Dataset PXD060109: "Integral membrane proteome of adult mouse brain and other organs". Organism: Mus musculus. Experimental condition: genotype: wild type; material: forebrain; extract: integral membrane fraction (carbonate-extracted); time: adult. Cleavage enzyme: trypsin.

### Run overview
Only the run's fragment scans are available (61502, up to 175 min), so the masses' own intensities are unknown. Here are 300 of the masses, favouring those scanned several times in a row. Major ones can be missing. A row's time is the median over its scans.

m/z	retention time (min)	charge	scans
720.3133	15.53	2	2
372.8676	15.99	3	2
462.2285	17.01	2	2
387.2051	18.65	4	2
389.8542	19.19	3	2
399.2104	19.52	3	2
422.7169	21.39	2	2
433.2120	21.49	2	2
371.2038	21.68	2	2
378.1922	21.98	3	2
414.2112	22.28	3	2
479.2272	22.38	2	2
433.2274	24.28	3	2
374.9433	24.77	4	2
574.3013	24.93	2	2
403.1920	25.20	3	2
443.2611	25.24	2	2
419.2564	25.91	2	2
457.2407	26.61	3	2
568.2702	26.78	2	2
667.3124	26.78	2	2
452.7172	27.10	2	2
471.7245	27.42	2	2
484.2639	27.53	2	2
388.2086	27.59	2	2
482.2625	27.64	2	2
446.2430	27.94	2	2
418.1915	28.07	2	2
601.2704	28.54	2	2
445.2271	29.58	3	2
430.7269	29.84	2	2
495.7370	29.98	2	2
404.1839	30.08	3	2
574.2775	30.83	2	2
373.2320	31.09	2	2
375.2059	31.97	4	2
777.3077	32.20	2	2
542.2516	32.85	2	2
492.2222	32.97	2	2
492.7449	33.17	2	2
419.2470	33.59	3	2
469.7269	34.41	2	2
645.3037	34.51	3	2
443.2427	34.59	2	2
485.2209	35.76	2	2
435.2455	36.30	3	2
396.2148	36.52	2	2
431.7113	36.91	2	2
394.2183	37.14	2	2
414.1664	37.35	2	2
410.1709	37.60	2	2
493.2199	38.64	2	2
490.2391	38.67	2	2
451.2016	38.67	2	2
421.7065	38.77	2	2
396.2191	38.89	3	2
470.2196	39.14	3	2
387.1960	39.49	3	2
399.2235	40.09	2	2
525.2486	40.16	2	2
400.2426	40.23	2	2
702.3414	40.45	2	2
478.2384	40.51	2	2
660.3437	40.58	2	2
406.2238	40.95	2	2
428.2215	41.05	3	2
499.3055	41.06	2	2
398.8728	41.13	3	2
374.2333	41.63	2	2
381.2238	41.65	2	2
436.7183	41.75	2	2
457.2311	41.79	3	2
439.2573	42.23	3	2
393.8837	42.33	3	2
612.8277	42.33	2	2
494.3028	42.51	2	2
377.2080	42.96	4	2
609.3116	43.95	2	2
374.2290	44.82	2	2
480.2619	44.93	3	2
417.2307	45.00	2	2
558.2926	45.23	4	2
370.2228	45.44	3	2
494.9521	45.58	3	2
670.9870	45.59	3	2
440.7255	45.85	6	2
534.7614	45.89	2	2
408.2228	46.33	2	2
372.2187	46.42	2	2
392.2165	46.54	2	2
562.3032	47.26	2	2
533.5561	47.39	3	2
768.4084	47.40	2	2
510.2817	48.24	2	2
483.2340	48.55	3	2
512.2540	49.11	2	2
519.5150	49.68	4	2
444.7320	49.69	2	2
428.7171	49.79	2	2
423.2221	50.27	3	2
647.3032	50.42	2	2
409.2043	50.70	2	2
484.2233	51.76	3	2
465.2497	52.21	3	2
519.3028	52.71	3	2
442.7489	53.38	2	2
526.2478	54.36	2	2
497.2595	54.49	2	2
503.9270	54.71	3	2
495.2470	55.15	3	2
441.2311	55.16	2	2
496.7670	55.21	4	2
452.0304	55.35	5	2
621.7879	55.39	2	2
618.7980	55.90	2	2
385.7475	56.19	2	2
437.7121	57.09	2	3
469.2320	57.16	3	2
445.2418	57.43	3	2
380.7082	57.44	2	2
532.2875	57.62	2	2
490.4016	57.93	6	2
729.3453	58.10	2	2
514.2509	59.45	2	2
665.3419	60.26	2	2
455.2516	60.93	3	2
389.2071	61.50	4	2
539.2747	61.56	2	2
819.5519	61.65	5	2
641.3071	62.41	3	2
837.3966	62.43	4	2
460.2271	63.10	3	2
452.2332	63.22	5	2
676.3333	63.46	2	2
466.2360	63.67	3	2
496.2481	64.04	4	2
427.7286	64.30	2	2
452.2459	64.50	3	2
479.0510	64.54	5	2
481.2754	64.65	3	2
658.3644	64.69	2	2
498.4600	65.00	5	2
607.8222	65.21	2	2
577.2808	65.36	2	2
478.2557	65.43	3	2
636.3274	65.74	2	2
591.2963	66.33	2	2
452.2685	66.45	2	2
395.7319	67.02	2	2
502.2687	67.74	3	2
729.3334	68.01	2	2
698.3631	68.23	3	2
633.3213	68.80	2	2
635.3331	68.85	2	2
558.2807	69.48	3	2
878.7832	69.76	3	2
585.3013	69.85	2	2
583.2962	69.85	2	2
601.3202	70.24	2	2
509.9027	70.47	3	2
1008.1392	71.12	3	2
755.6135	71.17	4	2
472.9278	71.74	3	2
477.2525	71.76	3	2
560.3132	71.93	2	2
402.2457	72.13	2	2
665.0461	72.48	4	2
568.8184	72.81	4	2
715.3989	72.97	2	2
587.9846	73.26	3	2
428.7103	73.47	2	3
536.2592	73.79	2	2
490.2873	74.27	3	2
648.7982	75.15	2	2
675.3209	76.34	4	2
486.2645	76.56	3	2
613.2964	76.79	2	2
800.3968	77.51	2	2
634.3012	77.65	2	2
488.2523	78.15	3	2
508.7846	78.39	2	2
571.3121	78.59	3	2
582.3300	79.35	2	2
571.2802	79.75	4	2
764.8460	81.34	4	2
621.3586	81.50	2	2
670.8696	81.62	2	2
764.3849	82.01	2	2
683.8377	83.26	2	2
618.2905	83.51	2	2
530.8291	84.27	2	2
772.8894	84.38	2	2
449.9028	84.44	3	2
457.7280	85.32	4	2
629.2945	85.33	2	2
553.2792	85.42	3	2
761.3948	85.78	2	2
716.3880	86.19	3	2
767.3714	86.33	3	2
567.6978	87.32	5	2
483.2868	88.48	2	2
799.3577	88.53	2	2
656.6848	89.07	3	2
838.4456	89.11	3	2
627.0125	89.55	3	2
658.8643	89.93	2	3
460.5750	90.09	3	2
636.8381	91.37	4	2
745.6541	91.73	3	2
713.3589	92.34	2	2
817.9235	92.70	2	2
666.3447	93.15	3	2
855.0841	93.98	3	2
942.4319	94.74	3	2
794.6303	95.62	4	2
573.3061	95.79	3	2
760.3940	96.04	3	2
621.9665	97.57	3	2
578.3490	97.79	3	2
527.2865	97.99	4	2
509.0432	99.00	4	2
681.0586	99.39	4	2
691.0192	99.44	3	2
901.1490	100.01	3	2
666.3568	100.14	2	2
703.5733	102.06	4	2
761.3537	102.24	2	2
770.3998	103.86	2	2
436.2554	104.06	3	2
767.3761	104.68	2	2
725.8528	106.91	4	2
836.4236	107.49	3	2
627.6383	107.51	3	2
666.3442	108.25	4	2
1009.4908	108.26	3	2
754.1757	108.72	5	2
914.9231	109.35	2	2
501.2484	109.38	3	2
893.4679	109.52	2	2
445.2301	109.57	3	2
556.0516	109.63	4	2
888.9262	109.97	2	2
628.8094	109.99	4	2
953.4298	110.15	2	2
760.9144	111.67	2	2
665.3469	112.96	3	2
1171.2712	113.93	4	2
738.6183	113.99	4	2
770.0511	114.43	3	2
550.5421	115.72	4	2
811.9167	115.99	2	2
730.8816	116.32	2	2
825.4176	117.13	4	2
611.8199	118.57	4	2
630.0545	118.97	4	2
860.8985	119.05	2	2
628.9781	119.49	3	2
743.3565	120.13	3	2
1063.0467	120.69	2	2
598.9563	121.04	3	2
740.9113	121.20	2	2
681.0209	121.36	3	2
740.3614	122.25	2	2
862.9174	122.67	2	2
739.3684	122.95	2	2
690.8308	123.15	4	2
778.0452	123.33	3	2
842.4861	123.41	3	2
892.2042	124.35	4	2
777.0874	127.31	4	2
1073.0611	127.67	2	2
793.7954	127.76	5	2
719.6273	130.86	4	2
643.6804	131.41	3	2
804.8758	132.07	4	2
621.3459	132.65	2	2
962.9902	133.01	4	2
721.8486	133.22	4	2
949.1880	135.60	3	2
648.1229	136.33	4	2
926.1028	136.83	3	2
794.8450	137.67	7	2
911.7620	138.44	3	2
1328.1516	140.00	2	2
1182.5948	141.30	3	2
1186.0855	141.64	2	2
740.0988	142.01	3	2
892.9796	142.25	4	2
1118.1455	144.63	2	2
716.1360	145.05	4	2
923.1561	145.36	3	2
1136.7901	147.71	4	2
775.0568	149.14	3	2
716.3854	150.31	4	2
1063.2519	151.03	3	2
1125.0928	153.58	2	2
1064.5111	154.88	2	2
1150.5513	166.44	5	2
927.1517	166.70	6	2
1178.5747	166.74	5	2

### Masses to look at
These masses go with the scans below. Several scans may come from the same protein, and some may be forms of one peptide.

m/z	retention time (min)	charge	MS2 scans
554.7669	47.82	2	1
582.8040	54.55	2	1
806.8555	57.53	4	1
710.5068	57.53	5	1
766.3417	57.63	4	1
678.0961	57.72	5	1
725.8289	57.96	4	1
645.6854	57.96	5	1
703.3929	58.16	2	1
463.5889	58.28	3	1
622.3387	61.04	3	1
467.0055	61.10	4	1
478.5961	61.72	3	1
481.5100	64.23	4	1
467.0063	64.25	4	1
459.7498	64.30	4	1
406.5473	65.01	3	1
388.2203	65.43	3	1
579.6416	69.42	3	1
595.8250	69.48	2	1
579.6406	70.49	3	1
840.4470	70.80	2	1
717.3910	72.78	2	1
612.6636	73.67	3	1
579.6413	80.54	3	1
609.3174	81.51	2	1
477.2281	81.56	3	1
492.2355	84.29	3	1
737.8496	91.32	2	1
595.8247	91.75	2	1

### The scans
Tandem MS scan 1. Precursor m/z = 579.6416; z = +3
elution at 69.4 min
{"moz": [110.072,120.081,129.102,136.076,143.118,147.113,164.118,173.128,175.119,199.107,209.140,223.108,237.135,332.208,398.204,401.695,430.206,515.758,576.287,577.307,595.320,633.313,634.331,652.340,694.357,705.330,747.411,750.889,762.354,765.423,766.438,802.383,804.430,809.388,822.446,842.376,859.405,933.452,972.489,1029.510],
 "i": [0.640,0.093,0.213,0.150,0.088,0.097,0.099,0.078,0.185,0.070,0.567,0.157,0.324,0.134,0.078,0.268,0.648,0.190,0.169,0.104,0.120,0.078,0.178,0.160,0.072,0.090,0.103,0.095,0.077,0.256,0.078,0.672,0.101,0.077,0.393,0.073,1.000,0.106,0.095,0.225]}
Explained peaks:
y1+ +R: 175.119
y4+ +HTY: 576.287
y5+ +E[Carbamidomethyl]: 762.354
y6+ +P: 859.405
y6++: 430.206
y7+ +I: 972.489
y8+ +G: 1029.510
y12++: 694.357
y13++ +L: 750.889
b2+ +HV: 237.135
b6+: 595.320
b8+ +LG: 765.423
y6-NH3+: 842.376
b3-H2O+: 332.208
b6-H2O+: 577.307
b8-H2O+: 747.411
a2+: 209.140
immonium H: 110.072
immonium Y: 136.076
Candidates:
* HVLSGTLGIPE[Carbamidomethyl]HTYR (prob. 0.40)
* HVLSGTLGIPEH[Carbamidomethyl]TYR (prob. 0.30)
Same sequence; the site is what is uncertain.
From: Thy-1 membrane glycoprotein (Thy1, P01831), if the peptide is right

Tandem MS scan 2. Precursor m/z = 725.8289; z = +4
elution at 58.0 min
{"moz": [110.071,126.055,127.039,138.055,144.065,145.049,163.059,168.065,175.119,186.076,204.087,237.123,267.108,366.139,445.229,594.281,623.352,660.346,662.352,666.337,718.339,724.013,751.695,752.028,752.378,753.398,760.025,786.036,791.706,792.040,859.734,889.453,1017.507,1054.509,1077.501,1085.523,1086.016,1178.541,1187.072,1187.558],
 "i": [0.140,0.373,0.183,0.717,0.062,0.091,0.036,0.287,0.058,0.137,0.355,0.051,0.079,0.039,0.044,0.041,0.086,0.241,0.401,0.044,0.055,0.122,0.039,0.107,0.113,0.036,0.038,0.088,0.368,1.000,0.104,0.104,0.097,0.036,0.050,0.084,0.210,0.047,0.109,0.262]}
Explained peaks:
y1+ +R: 175.119
y5+: 623.352
y7+ +HE: 889.453
y7++: 445.229
y8+ +Q: 1017.507
y11++ +NSI: 666.337
b2+ +HE: 267.108
ox HexNAc fragment: 138.055
ox HexNAc fragment: 144.065
ox HexNAc-2H2O: 168.065
ox HexNAc-H2O: 186.076
ox HexNAc: 204.087
ox HexHexNAc: 366.139
Y0+++: 724.013
Y1+++: 791.706
Y0++: 1085.523
immonium H: 110.071
Y1+++ iso1: 792.040
Y0++ iso1: 1086.016
Candidates:
* HEN[Glycan:HexNAc2Hex2]NTKDNSIQHEFSLTR (prob. 0.90)
From: Thy-1 membrane glycoprotein (Thy1, P01831)

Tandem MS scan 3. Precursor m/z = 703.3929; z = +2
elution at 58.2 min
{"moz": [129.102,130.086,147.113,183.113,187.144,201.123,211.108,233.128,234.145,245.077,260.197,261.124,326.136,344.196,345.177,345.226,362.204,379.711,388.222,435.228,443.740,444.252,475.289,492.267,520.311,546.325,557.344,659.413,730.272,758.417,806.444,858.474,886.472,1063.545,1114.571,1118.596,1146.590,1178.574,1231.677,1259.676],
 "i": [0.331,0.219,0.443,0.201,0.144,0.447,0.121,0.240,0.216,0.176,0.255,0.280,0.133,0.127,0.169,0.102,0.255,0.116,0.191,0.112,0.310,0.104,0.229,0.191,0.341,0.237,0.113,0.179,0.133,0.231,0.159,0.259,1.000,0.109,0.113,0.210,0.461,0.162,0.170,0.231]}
Explained peaks:
y1+ +K: 147.113
y2+ +I: 260.197
y4+ +PY: 520.311
b4+: 444.252
b5+ +L: 557.344
b7+ +SN: 758.417
b7++: 379.711
b8+ +Q: 886.472
b8++: 443.740
b9++ +P: 492.267
b10+ +Y: 1146.590
b11+ +I: 1259.676
y1-H2O+: 129.102
y1-NH3+: 130.086
b8-NH3++: 435.228
a8+: 858.474
a10+: 1118.596
a11+: 1231.677
internal VT-H2O: 183.113
internal VT: 201.123
internal PY-CO: 233.128
internal PY: 261.124
Candidates:
* SRVTLSNQPYIK (prob. 0.99)
From: Thy-1 membrane glycoprotein (Thy1, P01831)
Apparently also in the isolation window: EVDEQM[Oxidation]LAIQSK, charge 2, m/z 703.85; its peaks: y2+ 234.145, y3+ 362.204, y4+ 475.289, y5+ 546.325, y6+ 659.413, y7+ 806.444, y9+ 1063.545, y10+ 1178.574

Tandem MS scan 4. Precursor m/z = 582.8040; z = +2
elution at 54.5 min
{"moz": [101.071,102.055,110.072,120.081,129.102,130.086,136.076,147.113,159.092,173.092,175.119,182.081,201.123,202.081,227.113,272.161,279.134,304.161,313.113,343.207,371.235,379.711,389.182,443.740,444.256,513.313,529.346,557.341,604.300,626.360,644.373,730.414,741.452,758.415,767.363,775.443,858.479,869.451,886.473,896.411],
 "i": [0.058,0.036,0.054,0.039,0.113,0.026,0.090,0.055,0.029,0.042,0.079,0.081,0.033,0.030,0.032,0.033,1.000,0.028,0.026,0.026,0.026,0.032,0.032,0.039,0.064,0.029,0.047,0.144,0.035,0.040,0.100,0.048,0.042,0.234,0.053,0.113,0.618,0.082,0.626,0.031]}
Compared with scan 3, this peptide measures about 241.18 Da lighter. Recurring here: scan 3's b4+, b5+, b7+, b7++, b8+ and b8++. Moved by the same mass: that scan's y4+ to 279.134 (y2+ here).
Explained peaks:
y1+ +Y: 182.081
y2+ +P: 279.134
b3+ +SRV: 343.207
b4+ +T: 444.256
b5+ +L: 557.341
b6+ +S: 644.373
b7+ +N: 758.415
b7++: 379.711
b8+ +Q: 886.473
b8++: 443.740
y3-H2O+: 389.182
b2-NH3+: 227.113
b6-H2O+: 626.360
b8-NH3+: 869.451
a5+: 529.346
a8+: 858.479
internal VT: 201.123
internal SN: 202.081
immonium Q: 101.071
immonium Y: 136.076
Candidates:
* SRVTLSNQPY (prob. 0.99)
From: Thy-1 membrane glycoprotein (Thy1, P01831)

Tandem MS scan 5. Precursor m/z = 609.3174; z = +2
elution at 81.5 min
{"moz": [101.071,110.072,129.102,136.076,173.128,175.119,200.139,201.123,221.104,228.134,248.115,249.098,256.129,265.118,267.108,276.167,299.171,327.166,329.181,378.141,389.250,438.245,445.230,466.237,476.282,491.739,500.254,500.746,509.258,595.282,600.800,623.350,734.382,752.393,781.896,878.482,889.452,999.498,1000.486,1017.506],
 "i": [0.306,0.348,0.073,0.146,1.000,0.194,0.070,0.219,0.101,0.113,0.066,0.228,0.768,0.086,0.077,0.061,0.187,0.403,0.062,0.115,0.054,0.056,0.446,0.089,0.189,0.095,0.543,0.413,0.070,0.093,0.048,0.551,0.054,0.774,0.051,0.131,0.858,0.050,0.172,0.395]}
Explained peaks:
y1+ +R: 175.119
y2+ +T: 276.167
y3+ +L: 389.250
y4+ +S: 476.282
y5+ +F: 623.350
y6+ +E: 752.393
y7+ +H: 889.452
y7++: 445.230
y8+ +Q: 1017.506
y8++: 509.258
b2+ +SI: 201.123
b3+ +Q: 329.181
b4+ +H: 466.237
b5+ +E: 595.282
y6-H2O+: 734.382
y8-H2O+: 999.498
y8-NH3+: 1000.486
y8-H2O++: 500.254
y8-NH3++: 500.746
a2+: 173.128
a4+: 438.245
parent-NH3++: 600.800
internal HE-H2O: 249.098
internal HE: 267.108
immonium Q: 101.071
immonium H: 110.072
Candidates:
* SIQHEFSLTR (prob. 0.99)
From: Thy-1 membrane glycoprotein (Thy1, P01831)

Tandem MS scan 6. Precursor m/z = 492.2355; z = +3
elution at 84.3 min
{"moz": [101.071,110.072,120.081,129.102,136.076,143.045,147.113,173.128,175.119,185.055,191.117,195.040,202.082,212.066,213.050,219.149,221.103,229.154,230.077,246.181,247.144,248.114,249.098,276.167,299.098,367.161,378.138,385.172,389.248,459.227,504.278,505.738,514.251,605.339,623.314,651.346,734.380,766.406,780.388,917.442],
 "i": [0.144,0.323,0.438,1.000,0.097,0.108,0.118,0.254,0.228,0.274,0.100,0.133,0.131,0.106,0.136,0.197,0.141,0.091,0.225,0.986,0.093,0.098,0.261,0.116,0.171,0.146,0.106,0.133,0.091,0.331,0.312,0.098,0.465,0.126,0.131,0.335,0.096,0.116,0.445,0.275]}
Against scan 5, the neutral mass is about 257.06 Da heavier. Shared peaks include that scan's y1+, y2+ and y3+.
Explained peaks:
y1+ +R: 175.119
y2+ +T: 276.167
y3+ +L: 389.248
y4+ +S[Formyl]: 504.278
y5+ +F: 651.346
y6+ +E: 780.388
y7+ +H: 917.442
y7++: 459.227
y10++ +SIQ: 623.314
b2+ +DN: 230.077
y8-H2O++: 514.251
b2-H2O+: 212.066
b2-NH3+: 213.050
b3-H2O+: 299.098
a2+: 202.082
immonium Q: 101.071
immonium H: 110.072
immonium F: 120.081
Candidates:
* DNSIQHEFS[Formyl]LTR (prob. 0.90)
From: Thy-1 membrane glycoprotein (Thy1, P01831)

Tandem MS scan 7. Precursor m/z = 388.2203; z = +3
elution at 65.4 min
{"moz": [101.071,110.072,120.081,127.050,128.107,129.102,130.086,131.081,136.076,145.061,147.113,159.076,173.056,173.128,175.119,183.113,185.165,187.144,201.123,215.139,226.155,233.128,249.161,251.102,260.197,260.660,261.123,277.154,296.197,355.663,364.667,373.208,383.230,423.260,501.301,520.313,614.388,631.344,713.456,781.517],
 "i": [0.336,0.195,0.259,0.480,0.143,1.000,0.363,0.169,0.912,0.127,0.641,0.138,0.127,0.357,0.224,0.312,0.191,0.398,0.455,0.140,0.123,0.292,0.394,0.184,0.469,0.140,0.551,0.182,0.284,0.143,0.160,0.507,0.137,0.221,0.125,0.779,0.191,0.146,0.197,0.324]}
Against scan 3, this peptide measures about 243.13 Da lighter. The peaks in common include scan 3's y1+, y2+ and y4+. Shifted by that mass: scan 3's b4+ to 201.123 (b2+ here).
Explained peaks:
y1+ +K: 147.113
y2+ +I: 260.197
y3+ +Y: 423.260
y4+ +P: 520.313
y4++: 260.660
b2+ +VT: 201.123
y1-H2O+: 129.102
y1-NH3+: 130.086
y5-NH3+: 631.344
b2-H2O+: 183.113
b3-H2O+: 296.197
b4-H2O+: 383.230
a2+: 173.128
internal TL-CO: 187.144
internal TL: 215.139
internal PY-CO: 233.128
internal YI-CO: 249.161
internal PY: 261.123
internal YI: 277.154
immonium Q: 101.071
immonium Y: 136.076
Candidates:
* VTLSNQPYIK (prob. 0.99)
From: Thy-1 membrane glycoprotein (Thy1, P01831)

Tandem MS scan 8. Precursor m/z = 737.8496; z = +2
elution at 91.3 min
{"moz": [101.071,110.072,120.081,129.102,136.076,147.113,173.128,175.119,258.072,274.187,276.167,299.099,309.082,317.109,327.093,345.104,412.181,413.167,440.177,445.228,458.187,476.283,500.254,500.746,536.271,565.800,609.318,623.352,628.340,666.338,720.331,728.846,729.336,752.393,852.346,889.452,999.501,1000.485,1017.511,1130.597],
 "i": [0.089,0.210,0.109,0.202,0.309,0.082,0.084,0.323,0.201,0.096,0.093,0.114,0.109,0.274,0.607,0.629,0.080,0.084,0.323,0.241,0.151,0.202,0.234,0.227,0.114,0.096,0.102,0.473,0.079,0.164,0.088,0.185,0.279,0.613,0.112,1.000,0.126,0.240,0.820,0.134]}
Relative to scan 5, the neutral mass is about 257.06 Da heavier. Shared peaks include that scan's y1+, y2+, y4+, y5+, y6+, y7+, y7++ and y8+. Shifted by that mass: that scan's b2+ to 458.187 (b4+ here), b5+ to 852.346 (b7+ here).
Explained peaks:
y1+ +R: 175.119
y2+ +T: 276.167
y4+ +SL: 476.283
y5+ +F: 623.352
y6+ +E: 752.393
y7+ +H: 889.452
y7++: 445.228
y8+ +Q: 1017.511
y9+ +I: 1130.597
y9++: 565.800
y10++ +S: 609.318
y11++ +N: 666.338
b2+ +[Formyl]-DN: 258.072
b3+ +S: 345.104
b4+ +I: 458.187
b7+ +QHE: 852.346
y8-H2O+: 999.501
y8-NH3+: 1000.485
y8-H2O++: 500.254
y8-NH3++: 500.746
b3-H2O+: 327.093
b4-H2O+: 440.177
a3+: 317.109
parent-H2O++: 728.846
parent-NH3++: 729.336
immonium Q: 101.071
immonium H: 110.072
immonium F: 120.081
Candidates:
* [Formyl]-DNSIQHEFSLTR (prob. 0.90)
From: Thy-1 membrane glycoprotein (Thy1, P01831)

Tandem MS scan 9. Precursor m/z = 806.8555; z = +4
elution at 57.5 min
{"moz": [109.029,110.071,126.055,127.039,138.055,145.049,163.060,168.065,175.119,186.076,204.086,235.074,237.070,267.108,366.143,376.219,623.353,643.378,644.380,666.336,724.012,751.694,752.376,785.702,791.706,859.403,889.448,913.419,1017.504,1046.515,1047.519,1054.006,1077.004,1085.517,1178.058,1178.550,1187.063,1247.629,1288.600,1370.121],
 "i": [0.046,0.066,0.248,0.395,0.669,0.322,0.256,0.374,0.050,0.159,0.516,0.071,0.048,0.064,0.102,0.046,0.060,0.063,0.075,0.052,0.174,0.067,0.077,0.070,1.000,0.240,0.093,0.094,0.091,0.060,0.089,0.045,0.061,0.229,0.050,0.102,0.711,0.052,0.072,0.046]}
Explained peaks:
y1+ +R: 175.119
y5+: 623.353
y7+ +HE: 889.448
y8+ +Q: 1017.504
y11++ +NSI: 666.336
b2+ +HE: 267.108
ox HexNAc fragment: 138.055
ox HexNAc-2H2O: 168.065
ox HexNAc-H2O: 186.076
ox HexNAc: 204.086
ox HexHexNAc: 366.143
Y0+++: 724.012
Y1+++: 791.706
Y2+++: 859.403
Y3+++: 913.419
Y0++: 1085.517
Y1++: 1187.063
Y2++: 1288.600
immonium H: 110.071
Candidates:
* HEN[Glycan:HexNAc2Hex4]NTKDNSIQHEFSLTR (prob. 0.90)
From: Thy-1 membrane glycoprotein (Thy1, P01831)

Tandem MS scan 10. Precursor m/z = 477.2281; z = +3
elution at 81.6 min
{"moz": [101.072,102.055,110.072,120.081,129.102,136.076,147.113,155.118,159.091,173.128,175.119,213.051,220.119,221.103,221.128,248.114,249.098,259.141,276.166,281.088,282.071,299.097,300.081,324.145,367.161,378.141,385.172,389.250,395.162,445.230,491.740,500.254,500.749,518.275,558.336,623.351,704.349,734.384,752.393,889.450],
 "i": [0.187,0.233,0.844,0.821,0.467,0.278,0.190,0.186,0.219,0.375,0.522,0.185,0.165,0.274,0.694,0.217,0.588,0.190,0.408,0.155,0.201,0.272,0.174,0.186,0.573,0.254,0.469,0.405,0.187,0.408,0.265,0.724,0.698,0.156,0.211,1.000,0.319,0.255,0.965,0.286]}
Compared with scan 8, this peptide measures about 45.02 Da lighter. The peaks in common include that scan's y1+, y2+, y5+, y6+, y7+ and y7++. Moved by the same mass: that scan's b2+ to 213.051, b3+ to 300.081.
Explained peaks:
y1+ +R: 175.119
y2+ +T: 276.166
y3+ +L: 389.250
y5+ +FS: 623.351
y6+ +E: 752.393
y7+ +H: 889.450
y7++: 445.230
b2+ +DN[Ammonia-loss]: 213.051
b3+ +S: 300.081
y2-NH3+: 259.141
y6-H2O+: 734.384
y8-H2O++: 500.254
y8-NH3++: 500.749
b3-H2O+: 282.071
immonium Q: 101.072
immonium E: 102.055
immonium H: 110.072
immonium F: 120.081
Candidates:
* DN[Ammonia-loss]SIQHEFSLTR (prob. 0.60)
* DNSIQ[Ammonia-loss]HEFSLTR (prob. 0.15)
Same sequence; the site is what is uncertain.
From: Thy-1 membrane glycoprotein (Thy1, P01831), if the peptide is right

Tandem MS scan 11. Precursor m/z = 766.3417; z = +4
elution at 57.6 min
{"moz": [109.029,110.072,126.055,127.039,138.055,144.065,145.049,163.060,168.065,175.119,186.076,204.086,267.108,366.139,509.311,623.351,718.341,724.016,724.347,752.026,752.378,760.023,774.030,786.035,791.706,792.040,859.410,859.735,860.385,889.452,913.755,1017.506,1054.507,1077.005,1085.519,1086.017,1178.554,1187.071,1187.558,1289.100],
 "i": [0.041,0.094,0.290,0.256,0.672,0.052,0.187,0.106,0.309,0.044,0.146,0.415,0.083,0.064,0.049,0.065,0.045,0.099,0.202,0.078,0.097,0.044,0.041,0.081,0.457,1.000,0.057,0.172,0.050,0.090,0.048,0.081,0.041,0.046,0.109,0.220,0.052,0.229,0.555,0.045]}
Explained peaks:
y1+ +R: 175.119
y5+: 623.351
y7+ +HE: 889.452
y8+ +Q: 1017.506
b2+ +HE: 267.108
ox HexNAc fragment: 138.055
ox HexNAc fragment: 144.065
ox HexNAc-2H2O: 168.065
ox HexNAc-H2O: 186.076
ox HexNAc: 204.086
ox HexHexNAc: 366.139
Y0+++: 724.016
Y1+++: 791.706
Y0++: 1085.519
immonium H: 110.072
Y0+++ iso1: 724.347
Y1+++ iso1: 792.040
Y0++ iso1: 1086.017
Candidates:
* HEN[Glycan:HexNAc2Hex3]NTKDNSIQHEFSLTR (prob. 0.90)
From: Thy-1 membrane glycoprotein (Thy1, P01831)

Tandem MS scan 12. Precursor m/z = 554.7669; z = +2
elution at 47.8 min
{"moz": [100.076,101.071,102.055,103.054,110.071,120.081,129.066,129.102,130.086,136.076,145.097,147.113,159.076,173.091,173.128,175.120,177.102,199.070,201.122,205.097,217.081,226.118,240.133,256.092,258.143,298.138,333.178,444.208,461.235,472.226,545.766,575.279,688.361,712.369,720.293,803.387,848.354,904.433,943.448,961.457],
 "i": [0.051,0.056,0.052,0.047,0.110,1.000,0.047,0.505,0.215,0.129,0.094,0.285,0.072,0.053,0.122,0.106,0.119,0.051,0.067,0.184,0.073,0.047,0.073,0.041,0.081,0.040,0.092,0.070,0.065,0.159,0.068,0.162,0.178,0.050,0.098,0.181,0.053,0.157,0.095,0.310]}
Explained peaks:
y1+ +K: 147.113
y3+ +GE: 333.178
y4+ +Q: 461.235
y5+ +N: 575.279
y6+ +L: 688.361
y7+ +D: 803.387
y8+ +T: 904.433
y9+ +G: 961.457
b2+ +FG: 205.097
y1-H2O+: 129.102
y1-NH3+: 130.086
y2-H2O+: 258.143
y4-NH3+: 444.208
y9-H2O+: 943.448
y9-H2O++: 472.226
a2+: 177.102
parent-H2O++: 545.766
internal GT: 159.076
internal TD-H2O: 199.070
internal TD: 217.081
immonium Q: 101.071
immonium E: 102.055
immonium F: 120.081
Candidates:
* FGTDLNQGEK (prob. 0.99)
From: Striatin-4 (Strn4, P58404)

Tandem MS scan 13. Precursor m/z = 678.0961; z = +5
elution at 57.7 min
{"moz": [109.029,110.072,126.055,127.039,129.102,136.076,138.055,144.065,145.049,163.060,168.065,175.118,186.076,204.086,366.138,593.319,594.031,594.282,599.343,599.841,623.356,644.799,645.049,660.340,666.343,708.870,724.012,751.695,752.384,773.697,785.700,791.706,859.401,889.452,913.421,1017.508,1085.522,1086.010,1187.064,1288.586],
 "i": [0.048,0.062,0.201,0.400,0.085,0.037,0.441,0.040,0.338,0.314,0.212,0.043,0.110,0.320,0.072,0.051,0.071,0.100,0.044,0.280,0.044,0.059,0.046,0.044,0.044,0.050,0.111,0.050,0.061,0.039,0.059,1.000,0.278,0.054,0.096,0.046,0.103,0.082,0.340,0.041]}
Explained peaks:
y1+ +R: 175.118
y5+: 623.356
y6+ +E: 752.384
y7+ +H: 889.452
y8+ +Q: 1017.508
y11++ +NSI: 666.343
ox HexNAc fragment: 138.055
ox HexNAc fragment: 144.065
ox HexNAc-2H2O: 168.065
ox HexNAc-H2O: 186.076
ox HexNAc: 204.086
ox HexHexNAc: 366.138
Y1++++: 594.031
Y2++++: 644.799
Y0+++: 724.012
Y1+++: 791.706
Y2+++: 859.401
Y3+++: 913.421
Y0++: 1085.522
Y1++: 1187.064
Y2++: 1288.586
immonium H: 110.072
Y1++++ iso1: 594.282
Y2++++ iso1: 645.049
Candidates:
* HEN[Glycan:HexNAc2Hex5]NTKDNSIQHEFSLTR (prob. 0.90)
From: Thy-1 membrane glycoprotein (Thy1, P01831)

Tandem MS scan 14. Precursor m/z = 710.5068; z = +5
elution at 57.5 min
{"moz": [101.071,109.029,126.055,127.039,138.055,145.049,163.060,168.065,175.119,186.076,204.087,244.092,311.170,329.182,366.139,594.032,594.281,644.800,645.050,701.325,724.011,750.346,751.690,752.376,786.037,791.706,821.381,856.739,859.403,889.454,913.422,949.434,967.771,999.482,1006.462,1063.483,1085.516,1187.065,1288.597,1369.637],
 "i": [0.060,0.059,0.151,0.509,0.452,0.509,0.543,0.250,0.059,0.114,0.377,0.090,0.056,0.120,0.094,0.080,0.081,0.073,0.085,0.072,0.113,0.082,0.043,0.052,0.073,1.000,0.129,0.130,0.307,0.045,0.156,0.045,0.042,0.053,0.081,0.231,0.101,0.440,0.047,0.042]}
Explained peaks: no ion series assigned
Candidates: no confident match

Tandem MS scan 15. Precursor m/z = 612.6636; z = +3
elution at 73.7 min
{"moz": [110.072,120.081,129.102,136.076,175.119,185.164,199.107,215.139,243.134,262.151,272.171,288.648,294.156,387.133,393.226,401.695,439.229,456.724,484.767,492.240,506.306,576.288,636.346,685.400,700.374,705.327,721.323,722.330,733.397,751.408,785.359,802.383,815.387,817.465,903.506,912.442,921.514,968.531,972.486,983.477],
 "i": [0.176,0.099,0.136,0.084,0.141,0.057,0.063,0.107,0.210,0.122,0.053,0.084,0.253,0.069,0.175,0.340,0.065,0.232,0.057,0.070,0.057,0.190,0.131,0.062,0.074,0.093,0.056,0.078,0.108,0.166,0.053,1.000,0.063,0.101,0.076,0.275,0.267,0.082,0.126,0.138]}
Explained peaks:
y1+ +R: 175.119
y3+ +TY: 439.229
y4+ +H: 576.288
y4++: 288.648
y5+ +E: 705.327
y6+ +P: 802.383
y6++: 401.695
y8+ +GI: 972.486
b2+ +[Formyl]-KH: 294.156
b3+ +V: 393.226
b4+ +L: 506.306
b7+ +SGT: 751.408
b9+ +LG: 921.514
y6-NH3+: 785.359
b7-H2O+: 733.397
b9-H2O+: 903.506
a1+: 129.102
internal TL: 215.139
immonium H: 110.072
immonium Y: 136.076
Candidates:
* [Formyl]-KHVLSGTLGIPEHTYR (prob. 0.65)
* K[Formyl]HVLSGTLGIPEHTYR (prob. 0.15)
Same sequence; the site is what is uncertain.
From: Thy-1 membrane glycoprotein (Thy1, P01831), if the peptide is right

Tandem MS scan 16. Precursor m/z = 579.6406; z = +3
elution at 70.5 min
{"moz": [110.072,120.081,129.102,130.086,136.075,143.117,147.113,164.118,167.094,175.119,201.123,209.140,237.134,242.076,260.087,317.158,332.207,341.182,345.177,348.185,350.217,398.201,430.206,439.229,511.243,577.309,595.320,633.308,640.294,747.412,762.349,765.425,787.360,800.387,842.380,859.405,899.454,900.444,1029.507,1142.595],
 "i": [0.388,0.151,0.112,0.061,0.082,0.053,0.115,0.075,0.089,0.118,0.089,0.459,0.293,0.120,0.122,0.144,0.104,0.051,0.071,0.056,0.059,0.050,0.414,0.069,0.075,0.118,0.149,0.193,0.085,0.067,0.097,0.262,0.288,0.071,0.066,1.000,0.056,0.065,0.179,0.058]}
Explained peaks:
y1+ +R: 175.119
y3+ +TY: 439.229
y4+ +H[Carbamidomethyl]: 633.308
y4++: 317.158
y5+ +E: 762.349
y6+ +P: 859.405
y6++: 430.206
y8+ +GI: 1029.507
y9+ +L: 1142.595
b2+ +HV: 237.134
b3+ +L: 350.217
b6+ +SGT: 595.320
b8+ +LG: 765.425
y6-NH3+: 842.380
b3-H2O+: 332.207
b6-H2O+: 577.309
b8-H2O+: 747.412
a2+: 209.140
internal LS: 201.123
immonium H: 110.072
immonium Y: 136.075
Candidates:
* HVLSGTLGIPEH[Carbamidomethyl]TYR (prob. 0.90)
From: Thy-1 membrane glycoprotein (Thy1, P01831)

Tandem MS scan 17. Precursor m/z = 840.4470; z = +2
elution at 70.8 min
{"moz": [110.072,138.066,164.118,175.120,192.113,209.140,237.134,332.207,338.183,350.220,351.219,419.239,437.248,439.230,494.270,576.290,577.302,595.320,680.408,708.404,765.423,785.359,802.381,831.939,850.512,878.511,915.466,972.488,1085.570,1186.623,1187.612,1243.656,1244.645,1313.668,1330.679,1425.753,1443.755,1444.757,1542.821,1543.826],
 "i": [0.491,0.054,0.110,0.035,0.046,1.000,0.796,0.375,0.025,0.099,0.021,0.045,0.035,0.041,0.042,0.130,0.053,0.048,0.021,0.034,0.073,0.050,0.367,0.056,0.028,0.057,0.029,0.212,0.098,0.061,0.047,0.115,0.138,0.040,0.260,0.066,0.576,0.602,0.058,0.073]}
Against scan 16, the neutral mass is about 57.02 Da lighter. The peaks in common include scan 16's b2+, b3+, b6+, b8+, y1+ and y3+. Shifted by that mass: scan 16's y4+ to 576.290, y6+ to 802.381, y8+ to 972.488, y9+ to 1085.570.
Explained peaks:
y1+ +R: 175.120
y2+ +Y: 338.183
y3+ +T: 439.230
y4+ +H: 576.290
y6+ +PE: 802.381
y7+ +I: 915.466
y8+ +G: 972.488
y9+ +L: 1085.570
y10+ +T: 1186.623
y11+ +G: 1243.656
y12+ +S: 1330.679
y13+ +L: 1443.755
y14+ +V: 1542.821
b2+ +HV: 237.134
b3+ +L: 350.220
b4+ +S: 437.248
b5+ +G: 494.270
b6+ +T: 595.320
b7+ +L: 708.404
b8+ +G: 765.423
b9+ +I: 878.511
y6-NH3+: 785.359
y12-NH3+: 1313.668
y13-H2O+: 1425.753
b3-H2O+: 332.207
b4-H2O+: 419.239
b6-H2O+: 577.302
a2+: 209.140
a7+: 680.408
a9+: 850.512
parent-NH3++: 831.939
immonium H: 110.072
y13+ iso1: 1444.757
y14+ iso1: 1543.826
Candidates:
* HVLSGTLGIPEHTYR (prob. 0.99)
From: Thy-1 membrane glycoprotein (Thy1, P01831)

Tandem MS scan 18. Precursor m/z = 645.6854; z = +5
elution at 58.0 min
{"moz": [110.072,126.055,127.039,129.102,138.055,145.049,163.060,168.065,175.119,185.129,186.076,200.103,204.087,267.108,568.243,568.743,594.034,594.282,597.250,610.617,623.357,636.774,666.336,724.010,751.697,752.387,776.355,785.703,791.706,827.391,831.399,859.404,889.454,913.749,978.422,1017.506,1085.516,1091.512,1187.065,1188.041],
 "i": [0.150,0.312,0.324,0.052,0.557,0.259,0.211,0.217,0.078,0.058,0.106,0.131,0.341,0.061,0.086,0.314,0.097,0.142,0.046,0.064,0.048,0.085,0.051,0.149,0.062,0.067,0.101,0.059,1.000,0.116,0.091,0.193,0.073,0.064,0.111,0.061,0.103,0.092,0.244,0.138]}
Explained peaks:
y1+ +R: 175.119
y5+: 623.357
y6+ +E: 752.387
y7+ +H: 889.454
y8+ +Q: 1017.506
y11++ +NSI: 666.336
b2+ +HE: 267.108
b10-NH3++: 568.743
ox HexNAc fragment: 138.055
ox HexNAc-2H2O: 168.065
ox HexNAc-H2O: 186.076
ox HexNAc: 204.087
Y1++++: 594.034
Y0+++: 724.010
Y1+++: 791.706
Y2+++: 859.404
Y0++: 1085.516
Y1++: 1187.065
immonium H: 110.072
Y1++++ iso1: 594.282
Candidates:
* HEN[Glycan:HexNAc2Hex4]NTKDNSIQHEFSLTR (prob. 0.90)
From: Thy-1 membrane glycoprotein (Thy1, P01831)

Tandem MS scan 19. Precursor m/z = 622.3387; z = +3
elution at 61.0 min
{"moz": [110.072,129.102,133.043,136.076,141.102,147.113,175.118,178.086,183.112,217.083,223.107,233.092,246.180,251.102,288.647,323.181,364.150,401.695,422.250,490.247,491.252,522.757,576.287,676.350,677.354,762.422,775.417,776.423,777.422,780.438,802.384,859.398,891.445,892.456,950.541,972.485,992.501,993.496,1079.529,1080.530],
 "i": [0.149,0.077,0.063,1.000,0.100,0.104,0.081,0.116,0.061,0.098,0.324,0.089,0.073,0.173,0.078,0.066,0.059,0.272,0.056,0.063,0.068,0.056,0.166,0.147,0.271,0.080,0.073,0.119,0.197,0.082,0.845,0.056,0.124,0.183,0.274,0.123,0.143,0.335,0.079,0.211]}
Relative to scan 17, the neutral mass is about 185.11 Da heavier. Shared peaks include scan 17's y1+, y4+, y6+ and y8+. Moved by the same mass: scan 17's b2+ to 422.250 (b3+ here), b6+ to 780.438 (b7+ here), b8+ to 950.541 (b9+ here).
Explained peaks:
y1+ +R: 175.118
y4+ +HTY: 576.287
y4++: 288.647
y6+ +PE: 802.384
y6++: 401.695
y8+ +GI: 972.485
b2+ +KH[Carbamidomethyl]: 323.181
b3+ +V: 422.250
b7+: 780.438
b9+ +LG: 950.541
b7-H2O+: 762.422
immonium H: 110.072
immonium Y: 136.076
Candidates:
* KH[Carbamidomethyl]VLSGTLGIPEHTYR (prob. 0.70)
From: Thy-1 membrane glycoprotein (Thy1, P01831), if the peptide is right

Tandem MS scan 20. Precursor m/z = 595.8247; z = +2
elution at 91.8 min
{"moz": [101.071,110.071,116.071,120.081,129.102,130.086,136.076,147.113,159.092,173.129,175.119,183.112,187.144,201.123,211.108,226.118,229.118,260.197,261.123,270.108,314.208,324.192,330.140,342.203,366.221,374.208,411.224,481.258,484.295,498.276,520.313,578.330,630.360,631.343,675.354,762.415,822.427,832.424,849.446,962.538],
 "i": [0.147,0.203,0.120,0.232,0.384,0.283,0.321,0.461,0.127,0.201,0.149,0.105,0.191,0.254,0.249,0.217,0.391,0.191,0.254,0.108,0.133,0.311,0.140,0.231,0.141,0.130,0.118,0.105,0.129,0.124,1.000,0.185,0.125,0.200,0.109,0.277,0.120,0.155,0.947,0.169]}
Against scan 7, this peptide measures about 28.00 Da heavier. Shared peaks include that scan's y1+, y2+ and y4+. Moved by the same mass: that scan's b2+ to 229.118.
Explained peaks:
y1+ +K: 147.113
y2+ +I: 260.197
y4+ +PY: 520.313
y6+ +NQ: 762.415
y7+ +S: 849.446
y8+ +L: 962.538
b2+ +[Formyl]-VT: 229.118
b3+ +L: 342.203
y1-H2O+: 129.102
y1-NH3+: 130.086
y5-NH3+: 631.343
y7-NH3+: 832.424
b2-H2O+: 211.108
b3-H2O+: 324.192
b4-H2O+: 411.224
a2+: 201.123
a3+: 314.208
internal QP: 226.118
internal PY: 261.123
internal SNQ: 330.140
internal PYI: 374.208
immonium Q: 101.071
immonium Y: 136.076
Candidates:
* [Formyl]-VTLSNQPYIK (prob. 0.85)
* VT[Formyl]LSNQPYIK (prob. 0.05)
Same sequence; the site is what is uncertain.
From: Thy-1 membrane glycoprotein (Thy1, P01831)

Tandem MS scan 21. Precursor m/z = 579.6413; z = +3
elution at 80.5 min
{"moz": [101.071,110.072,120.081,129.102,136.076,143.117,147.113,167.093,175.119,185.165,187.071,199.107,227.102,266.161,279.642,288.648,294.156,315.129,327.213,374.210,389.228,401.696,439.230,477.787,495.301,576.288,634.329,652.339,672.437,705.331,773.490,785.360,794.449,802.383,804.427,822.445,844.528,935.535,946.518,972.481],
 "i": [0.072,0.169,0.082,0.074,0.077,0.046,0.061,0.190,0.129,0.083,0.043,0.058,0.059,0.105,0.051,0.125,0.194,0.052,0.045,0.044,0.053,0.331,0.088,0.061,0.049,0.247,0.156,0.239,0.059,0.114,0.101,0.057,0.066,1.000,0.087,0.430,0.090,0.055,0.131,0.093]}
Compared with scan 17, the neutral mass is about 57.02 Da heavier. The peaks in common include scan 17's y1+, y3+, y4+, y6+ and y8+. Moved by the same mass: that scan's b2+ to 294.156, b6+ to 652.339, b8+ to 822.445, b9+ to 935.535.
Explained peaks:
y1+ +R: 175.119
y3+ +TY: 439.230
y4+ +H: 576.288
y4++: 288.648
y5+ +E: 705.331
y6+ +P: 802.383
y6++: 401.696
y8+ +GI: 972.481
b2+ +H[Carbamidomethyl]V: 294.156
b6+: 652.339
b8+ +LG: 822.445
b9+ +I: 935.535
y4-H2O++: 279.642
y6-NH3+: 785.360
b3-H2O+: 389.228
b6-H2O+: 634.329
b7-H2O++: 374.210
a1+: 167.093
a2+: 266.161
a8+: 794.449
internal PE-CO: 199.107
internal PE: 227.102
immonium H: 110.072
immonium Y: 136.076
Candidates:
* H[Carbamidomethyl]VLSGTLGIPEHTYR (prob. 0.50)
* [Carbamidomethyl]-HVLSGTLGIPEHTYR (prob. 0.20)
Same sequence; the site is what is uncertain.
From: Thy-1 membrane glycoprotein (Thy1, P01831), if the peptide is right

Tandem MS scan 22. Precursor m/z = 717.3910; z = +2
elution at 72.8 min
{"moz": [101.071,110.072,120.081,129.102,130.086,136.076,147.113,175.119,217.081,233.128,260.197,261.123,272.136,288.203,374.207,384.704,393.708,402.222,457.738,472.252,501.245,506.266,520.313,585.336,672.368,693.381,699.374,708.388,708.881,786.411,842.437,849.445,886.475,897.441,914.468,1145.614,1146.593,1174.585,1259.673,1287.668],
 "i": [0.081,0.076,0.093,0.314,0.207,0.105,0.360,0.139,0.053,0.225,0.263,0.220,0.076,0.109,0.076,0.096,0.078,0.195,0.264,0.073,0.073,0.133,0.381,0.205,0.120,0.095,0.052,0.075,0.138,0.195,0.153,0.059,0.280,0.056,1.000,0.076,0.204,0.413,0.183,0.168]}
Compared with scan 3, the neutral mass is about 28.00 Da heavier. Shared peaks include that scan's y1+, y2+ and y4+. Shifted by that mass, divided by the ion's charge: scan 3's b4+ to 472.252, b5+ to 585.336, b7+ to 786.411, b7++ to 393.708, b8+ to 914.468.
Explained peaks:
y1+ +K: 147.113
y2+ +I: 260.197
y4+ +PY: 520.313
y7+ +SNQ: 849.445
b2+ +S[Formyl]R: 272.136
b4+ +VT: 472.252
b5+ +L: 585.336
b6+ +S: 672.368
b7+ +N: 786.411
b7++: 393.708
b8+ +Q: 914.468
b8++: 457.738
b9++ +P: 506.266
b10+ +Y: 1174.585
b11+ +I: 1287.668
y1-H2O+: 129.102
y1-NH3+: 130.086
y10-NH3+: 1145.614
b7-H2O++: 384.704
b8-NH3+: 897.441
a8+: 886.475
a10+: 1146.593
a11+: 1259.673
parent-H2O++: 708.388
parent-NH3++: 708.881
internal PY-CO: 233.128
internal PY: 261.123
internal PYI: 374.207
immonium Q: 101.071
immonium Y: 136.076
Candidates:
* S[Formyl]RVTLSNQPYIK (prob. 0.60)
* [Formyl]-SRVTLSNQPYIK (prob. 0.25)
Same sequence; the site is what is uncertain.
From: Thy-1 membrane glycoprotein (Thy1, P01831), if the peptide is right

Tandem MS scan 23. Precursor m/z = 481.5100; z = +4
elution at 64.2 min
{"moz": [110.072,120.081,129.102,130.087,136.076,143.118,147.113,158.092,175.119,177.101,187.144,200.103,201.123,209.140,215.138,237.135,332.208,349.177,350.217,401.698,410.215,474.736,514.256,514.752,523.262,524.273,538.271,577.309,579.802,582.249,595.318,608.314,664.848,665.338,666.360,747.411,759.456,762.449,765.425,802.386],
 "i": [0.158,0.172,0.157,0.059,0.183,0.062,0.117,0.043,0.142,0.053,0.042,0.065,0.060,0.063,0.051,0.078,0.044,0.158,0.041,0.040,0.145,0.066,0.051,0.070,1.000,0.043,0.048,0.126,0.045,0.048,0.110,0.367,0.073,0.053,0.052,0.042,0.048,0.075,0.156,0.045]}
Compared with scan 16, the neutral mass is about 186.11 Da heavier. Shared peaks include that scan's b2+, b3+, b6+, b8+ and y1+. Moved by the same mass, divided by the ion's charge: that scan's y4++ to 410.215 (y6++ here), y6++ to 523.262 (y8++ here).
Explained peaks:
y1+ +R: 175.119
y6++: 410.215
y7++ +E: 474.736
y8++ +P: 523.262
y8+++: 349.177
y9++ +I: 579.802
y10++ +G: 608.314
b2+ +HV: 237.135
b3+ +L: 350.217
b6+ +SGT: 595.318
b8+ +LG: 765.425
y1-NH3+: 158.092
y5-NH3+: 665.338
y6-NH3++: 401.698
y8-H2O++: 514.256
y8-NH3++: 514.752
b3-H2O+: 332.208
b6-H2O+: 577.309
b8-H2O+: 747.411
a2+: 209.140
internal TL-CO: 187.144
internal LS: 201.123
internal TL: 215.138
immonium H: 110.072
immonium Y: 136.076
Candidates:
* HVLSGTLGIPEHTYRSR (prob. 0.99)
From: Thy-1 membrane glycoprotein (Thy1, P01831)

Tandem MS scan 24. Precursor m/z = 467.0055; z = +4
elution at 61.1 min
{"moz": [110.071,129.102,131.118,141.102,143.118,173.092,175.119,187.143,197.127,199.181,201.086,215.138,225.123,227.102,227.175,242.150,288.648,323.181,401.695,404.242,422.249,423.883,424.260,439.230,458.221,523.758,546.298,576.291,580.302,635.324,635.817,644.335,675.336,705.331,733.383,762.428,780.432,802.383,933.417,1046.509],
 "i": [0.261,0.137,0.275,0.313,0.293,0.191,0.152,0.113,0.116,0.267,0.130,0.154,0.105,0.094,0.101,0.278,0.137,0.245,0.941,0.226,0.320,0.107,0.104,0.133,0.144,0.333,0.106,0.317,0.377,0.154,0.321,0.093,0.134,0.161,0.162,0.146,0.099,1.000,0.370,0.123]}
Compared with scan 17, the neutral mass is about 185.11 Da heavier. The peaks in common include that scan's y1+, y3+, y4+ and y6+. Moved by the same mass: scan 17's b2+ to 422.249 (b3+ here), b6+ to 780.432 (b7+ here).
Explained peaks:
y1+ +R: 175.119
y3+ +TY: 439.230
y4+ +H: 576.291
y4++: 288.648
y5+ +E: 705.331
y6+ +P: 802.383
y6++: 401.695
b2+ +KH[Carbamidomethyl]: 323.181
b3+ +V: 422.249
b7+: 780.432
b3-H2O+: 404.242
b7-H2O+: 762.428
internal TL-CO: 187.143
internal TL-H2O: 197.127
internal TL: 215.138
internal PE: 227.102
immonium H: 110.071
Candidates:
* KH[Carbamidomethyl]VLSGTLGIPEHTYR (prob. 0.65)
From: Thy-1 membrane glycoprotein (Thy1, P01831), if the peptide is right

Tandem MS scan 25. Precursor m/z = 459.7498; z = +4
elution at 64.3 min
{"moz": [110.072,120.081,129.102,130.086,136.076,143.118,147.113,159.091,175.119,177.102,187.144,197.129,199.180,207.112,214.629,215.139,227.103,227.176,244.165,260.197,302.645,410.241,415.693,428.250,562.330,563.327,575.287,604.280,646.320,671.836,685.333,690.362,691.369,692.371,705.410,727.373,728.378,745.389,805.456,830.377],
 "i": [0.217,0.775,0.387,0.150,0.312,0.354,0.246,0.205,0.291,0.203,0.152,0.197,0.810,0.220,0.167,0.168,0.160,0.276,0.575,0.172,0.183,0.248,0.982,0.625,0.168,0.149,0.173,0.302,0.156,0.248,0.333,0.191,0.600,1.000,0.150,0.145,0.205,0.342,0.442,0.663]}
Explained peaks:
y1+ +R: 175.119
y4+ +HT[Formyl]Y: 604.280
y4++: 302.645
y6+ +PE: 830.377
y6++: 415.693
y13-H2O++: 727.373
b8-NH3++: 410.241
immonium H: 110.072
immonium Y: 136.076
Candidates:
* KHVLSGTLGIPEHT[Formyl]YR (prob. 0.40)
From: Thy-1 membrane glycoprotein (Thy1, P01831), if the peptide is right

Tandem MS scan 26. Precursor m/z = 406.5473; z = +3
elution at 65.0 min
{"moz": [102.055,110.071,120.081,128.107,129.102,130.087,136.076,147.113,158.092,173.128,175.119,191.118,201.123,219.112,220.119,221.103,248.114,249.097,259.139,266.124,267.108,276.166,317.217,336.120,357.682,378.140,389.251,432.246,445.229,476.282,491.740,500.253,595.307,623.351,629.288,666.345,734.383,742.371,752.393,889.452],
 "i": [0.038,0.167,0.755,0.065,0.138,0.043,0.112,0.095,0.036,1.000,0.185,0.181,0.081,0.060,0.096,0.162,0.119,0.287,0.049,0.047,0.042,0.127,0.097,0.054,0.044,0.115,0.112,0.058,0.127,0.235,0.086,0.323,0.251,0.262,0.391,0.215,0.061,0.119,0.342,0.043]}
Same neutral mass as scan 5, at another charge, but 16 min earlier. Shared peaks include scan 5's y1+, y2+, y3+, y4+, y5+, y6+, y7+ and y7++.
Explained peaks:
y1+ +R: 175.119
y2+ +T: 276.166
y3+ +L: 389.251
y4+ +S: 476.282
y5+ +F: 623.351
y6+ +E: 752.393
y7+ +H: 889.452
y7++: 445.229
b2+ +SI: 201.123
y1-NH3+: 158.092
y2-NH3+: 259.139
y6-H2O+: 734.383
y8-H2O++: 500.253
a2+: 173.128
internal HE-H2O: 249.097
internal QH: 266.124
internal HE: 267.108
immonium E: 102.055
immonium H: 110.071
immonium F: 120.081
Candidates:
* SIQHEFSLTR (prob. 0.99)
From: Thy-1 membrane glycoprotein (Thy1, P01831)

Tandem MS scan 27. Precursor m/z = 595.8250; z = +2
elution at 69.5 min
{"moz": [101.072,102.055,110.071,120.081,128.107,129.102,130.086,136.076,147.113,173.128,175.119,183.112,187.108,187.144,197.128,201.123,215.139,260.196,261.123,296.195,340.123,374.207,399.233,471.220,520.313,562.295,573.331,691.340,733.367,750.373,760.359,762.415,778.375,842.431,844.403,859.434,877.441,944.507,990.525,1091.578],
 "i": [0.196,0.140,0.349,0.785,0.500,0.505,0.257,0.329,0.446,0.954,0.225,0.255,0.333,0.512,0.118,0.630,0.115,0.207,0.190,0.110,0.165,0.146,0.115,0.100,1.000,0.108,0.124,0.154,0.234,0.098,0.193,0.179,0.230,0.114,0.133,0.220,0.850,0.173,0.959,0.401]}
Same precursor as scan 20, but 22 min earlier. A modification may sit on another residue here, which would move the fragments between the two sites. The peaks in common include that scan's y1+, y2+, y4+ and y6+.
Explained peaks:
y1+ +K: 147.113
y2+ +I: 260.196
y4+ +PY: 520.313
y6+ +NQ: 762.415
y7+ +S[Formyl]: 877.441
y8+ +L: 990.525
y9+ +T: 1091.578
b2+ +VT: 201.123
y1-H2O+: 129.102
y1-NH3+: 130.086
y7-H2O+: 859.434
b2-H2O+: 183.112
b3-H2O+: 296.195
b7-H2O+: 750.373
a2+: 173.128
internal TL-CO: 187.144
internal TL-H2O: 197.128
internal TL: 215.139
internal PY: 261.123
internal PYI: 374.207
internal LS[Formyl]NQ: 471.220
immonium Q: 101.072
immonium Y: 136.076
Candidates:
* VTLS[Formyl]NQPYIK (prob. 0.90)
From: Thy-1 membrane glycoprotein (Thy1, P01831)

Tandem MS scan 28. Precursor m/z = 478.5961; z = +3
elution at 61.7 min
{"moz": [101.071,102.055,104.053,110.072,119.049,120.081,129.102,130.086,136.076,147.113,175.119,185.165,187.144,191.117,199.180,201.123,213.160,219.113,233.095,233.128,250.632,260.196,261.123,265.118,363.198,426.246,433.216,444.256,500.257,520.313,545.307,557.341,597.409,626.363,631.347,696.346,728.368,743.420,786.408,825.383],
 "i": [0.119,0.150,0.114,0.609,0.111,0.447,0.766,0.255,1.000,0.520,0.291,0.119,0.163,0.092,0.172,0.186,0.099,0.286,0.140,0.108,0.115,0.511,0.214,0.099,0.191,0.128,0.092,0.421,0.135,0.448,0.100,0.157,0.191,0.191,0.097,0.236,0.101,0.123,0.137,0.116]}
Relative to scan 3, this peptide measures about 28.00 Da heavier. The peaks in common include scan 3's b4+, b5+, y1+, y2+ and y4+. Shifted by that mass: that scan's b7+ to 786.408.
Explained peaks:
y1+ +K: 147.113
y2+ +I: 260.196
y4+ +PY: 520.313
b4+: 444.256
b5+ +L: 557.341
b7+ +S[Formyl]N: 786.408
y1-H2O+: 129.102
y1-NH3+: 130.086
y5-NH3+: 631.347
b4-H2O+: 426.246
immonium Q: 101.071
immonium Y: 136.076
Candidates:
* SRVTLS[Formyl]NQPYIK (prob. 0.75)
From: Thy-1 membrane glycoprotein (Thy1, P01831), if the peptide is right

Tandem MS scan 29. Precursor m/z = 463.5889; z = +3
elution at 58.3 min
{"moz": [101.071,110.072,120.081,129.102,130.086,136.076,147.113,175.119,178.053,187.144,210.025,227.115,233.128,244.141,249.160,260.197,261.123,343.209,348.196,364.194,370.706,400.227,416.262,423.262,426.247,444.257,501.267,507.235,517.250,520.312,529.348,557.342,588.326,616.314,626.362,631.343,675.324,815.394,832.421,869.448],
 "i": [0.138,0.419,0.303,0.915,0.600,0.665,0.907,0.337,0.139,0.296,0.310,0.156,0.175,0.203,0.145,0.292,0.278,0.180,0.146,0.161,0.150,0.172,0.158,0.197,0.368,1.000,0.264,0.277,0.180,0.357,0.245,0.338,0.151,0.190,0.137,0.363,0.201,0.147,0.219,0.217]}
Against scan 3, the neutral mass is about 17.03 Da lighter. Shared peaks include scan 3's b4+, b5+, y1+, y2+ and y4+. Moved by the same mass: that scan's b8+ to 869.448.
Explained peaks:
y1+ +K: 147.113
y2+ +I: 260.197
y3+ +Y: 423.262
y4+ +P: 520.312
y7+ +SN[Ammonia-loss]Q: 832.421
b2+ +SR: 244.141
b3+ +V: 343.209
b4+ +T: 444.257
b5+ +L: 557.342
b8+ +SN[Ammonia-loss]Q: 869.448
y1-H2O+: 129.102
y1-NH3+: 130.086
y5-NH3+: 631.343
y7-NH3+: 815.394
b2-NH3+: 227.115
b4-H2O+: 426.247
b6-H2O+: 626.362
a4+: 416.262
a5+: 529.348
internal PY-CO: 233.128
internal PY: 261.123
immonium Q: 101.071
immonium Y: 136.076
Candidates:
* SRVTLSN[Ammonia-loss]QPYIK (prob. 0.70)
* SRVTLSNQ[Ammonia-loss]PYIK (prob. 0.05)
Same sequence; the site is what is uncertain.
From: Thy-1 membrane glycoprotein (Thy1, P01831), if the peptide is right

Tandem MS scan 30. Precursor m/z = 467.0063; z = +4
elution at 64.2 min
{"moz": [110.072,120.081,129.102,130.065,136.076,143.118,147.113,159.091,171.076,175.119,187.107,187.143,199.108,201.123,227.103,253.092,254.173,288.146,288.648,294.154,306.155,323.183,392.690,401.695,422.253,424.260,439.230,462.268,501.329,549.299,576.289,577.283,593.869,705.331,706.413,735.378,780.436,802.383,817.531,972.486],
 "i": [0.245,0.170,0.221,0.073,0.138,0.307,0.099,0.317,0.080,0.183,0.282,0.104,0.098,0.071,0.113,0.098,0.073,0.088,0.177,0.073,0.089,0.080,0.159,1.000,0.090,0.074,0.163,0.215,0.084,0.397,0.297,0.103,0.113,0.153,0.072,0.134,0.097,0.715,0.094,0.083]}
Compared with scan 17, this peptide measures about 185.12 Da heavier. The peaks in common include that scan's y1+, y3+, y4+, y6+ and y8+. Moved by the same mass: that scan's b2+ to 422.253 (b3+ here), b6+ to 780.436 (b7+ here).
Explained peaks:
y1+ +R: 175.119
y3+ +TY: 439.230
y4+ +H: 576.289
y4++: 288.648
y5+ +E: 705.331
y6+ +P: 802.383
y6++: 401.695
y8+ +GI: 972.486
b2+ +KH[Carbamidomethyl]: 323.183
b3+ +V: 422.253
b7+: 780.436
y6-H2O++: 392.690
b2-NH3+: 306.155
internal PE-CO: 199.108
internal LS: 201.123
internal PE: 227.103
internal H[Carbamidomethyl]V: 294.154
immonium H: 110.072
immonium Y: 136.076
Candidates:
* KH[Carbamidomethyl]VLSGTLGIPEHTYR (prob. 0.65)
* [Carbamidomethyl]-KHVLSGTLGIPEHTYR (prob. 0.05)
Same sequence; the site is what is uncertain.
From: Thy-1 membrane glycoprotein (Thy1, P01831), if the peptide is right

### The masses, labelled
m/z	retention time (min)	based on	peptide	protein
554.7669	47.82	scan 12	FGTDLNQGEK	Strn4
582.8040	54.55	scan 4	SRVTLSNQPY	Thy1
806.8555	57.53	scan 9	HEN[Glycan:HexNAc2Hex4]NTKDNSIQHEFSLTR	Thy1
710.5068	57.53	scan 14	unknown	-
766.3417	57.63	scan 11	HEN[Glycan:HexNAc2Hex3]NTKDNSIQHEFSLTR	Thy1
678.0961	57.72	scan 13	HEN[Glycan:HexNAc2Hex5]NTKDNSIQHEFSLTR	Thy1
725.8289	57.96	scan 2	HEN[Glycan:HexNAc2Hex2]NTKDNSIQHEFSLTR	Thy1
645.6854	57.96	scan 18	HEN[Glycan:HexNAc2Hex4]NTKDNSIQHEFSLTR	Thy1
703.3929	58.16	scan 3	SRVTLSNQPYIK	Thy1
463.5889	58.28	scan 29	SRVTLSN[Ammonia-loss]QPYIK (uncertain)	Thy1, if the peptide is right
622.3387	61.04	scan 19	KH[Carbamidomethyl]VLSGTLGIPEHTYR (uncertain)	Thy1, if the peptide is right
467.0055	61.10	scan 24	KH[Carbamidomethyl]VLSGTLGIPEHTYR (uncertain)	Thy1, if the peptide is right
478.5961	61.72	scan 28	SRVTLS[Formyl]NQPYIK (uncertain)	Thy1, if the peptide is right
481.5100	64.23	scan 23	HVLSGTLGIPEHTYRSR	Thy1
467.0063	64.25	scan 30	KH[Carbamidomethyl]VLSGTLGIPEHTYR (uncertain)	Thy1, if the peptide is right
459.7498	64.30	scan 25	KHVLSGTLGIPEHT[Formyl]YR (only a guess)	Thy1, if the peptide is right
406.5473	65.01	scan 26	SIQHEFSLTR	Thy1
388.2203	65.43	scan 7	VTLSNQPYIK	Thy1
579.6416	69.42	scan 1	HVLSGTLGIPE[Carbamidomethyl]HTYR (only a guess)	Thy1, if the peptide is right
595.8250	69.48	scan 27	VTLS[Formyl]NQPYIK	Thy1
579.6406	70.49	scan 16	HVLSGTLGIPEH[Carbamidomethyl]TYR	Thy1
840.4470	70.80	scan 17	HVLSGTLGIPEHTYR	Thy1
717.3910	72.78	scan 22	S[Formyl]RVTLSNQPYIK (uncertain)	Thy1, if the peptide is right
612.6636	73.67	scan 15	[Formyl]-KHVLSGTLGIPEHTYR (uncertain)	Thy1, if the peptide is right
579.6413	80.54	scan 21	H[Carbamidomethyl]VLSGTLGIPEHTYR (uncertain)	Thy1, if the peptide is right
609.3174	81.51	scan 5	SIQHEFSLTR	Thy1
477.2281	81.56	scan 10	DN[Ammonia-loss]SIQHEFSLTR (uncertain)	Thy1, if the peptide is right
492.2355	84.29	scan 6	DNSIQHEFS[Formyl]LTR	Thy1
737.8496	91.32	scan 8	[Formyl]-DNSIQHEFSLTR	Thy1
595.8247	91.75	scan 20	[Formyl]-VTLSNQPYIK (site uncertain)	Thy1

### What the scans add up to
- Scans 2, 3, 4, 5, 6, 7, 8, 9, 11, 13, 16, 17, 18, 20, 23, 26 and 27: 8 peptides of Thy-1 membrane glycoprotein (Thy1, P01831). These scans cover residues 40-57 and 62-88 of its 162 residues. Scans 1, 10, 15, 19, 21, 22, 24, 25, 28, 29 and 30 may belong here too.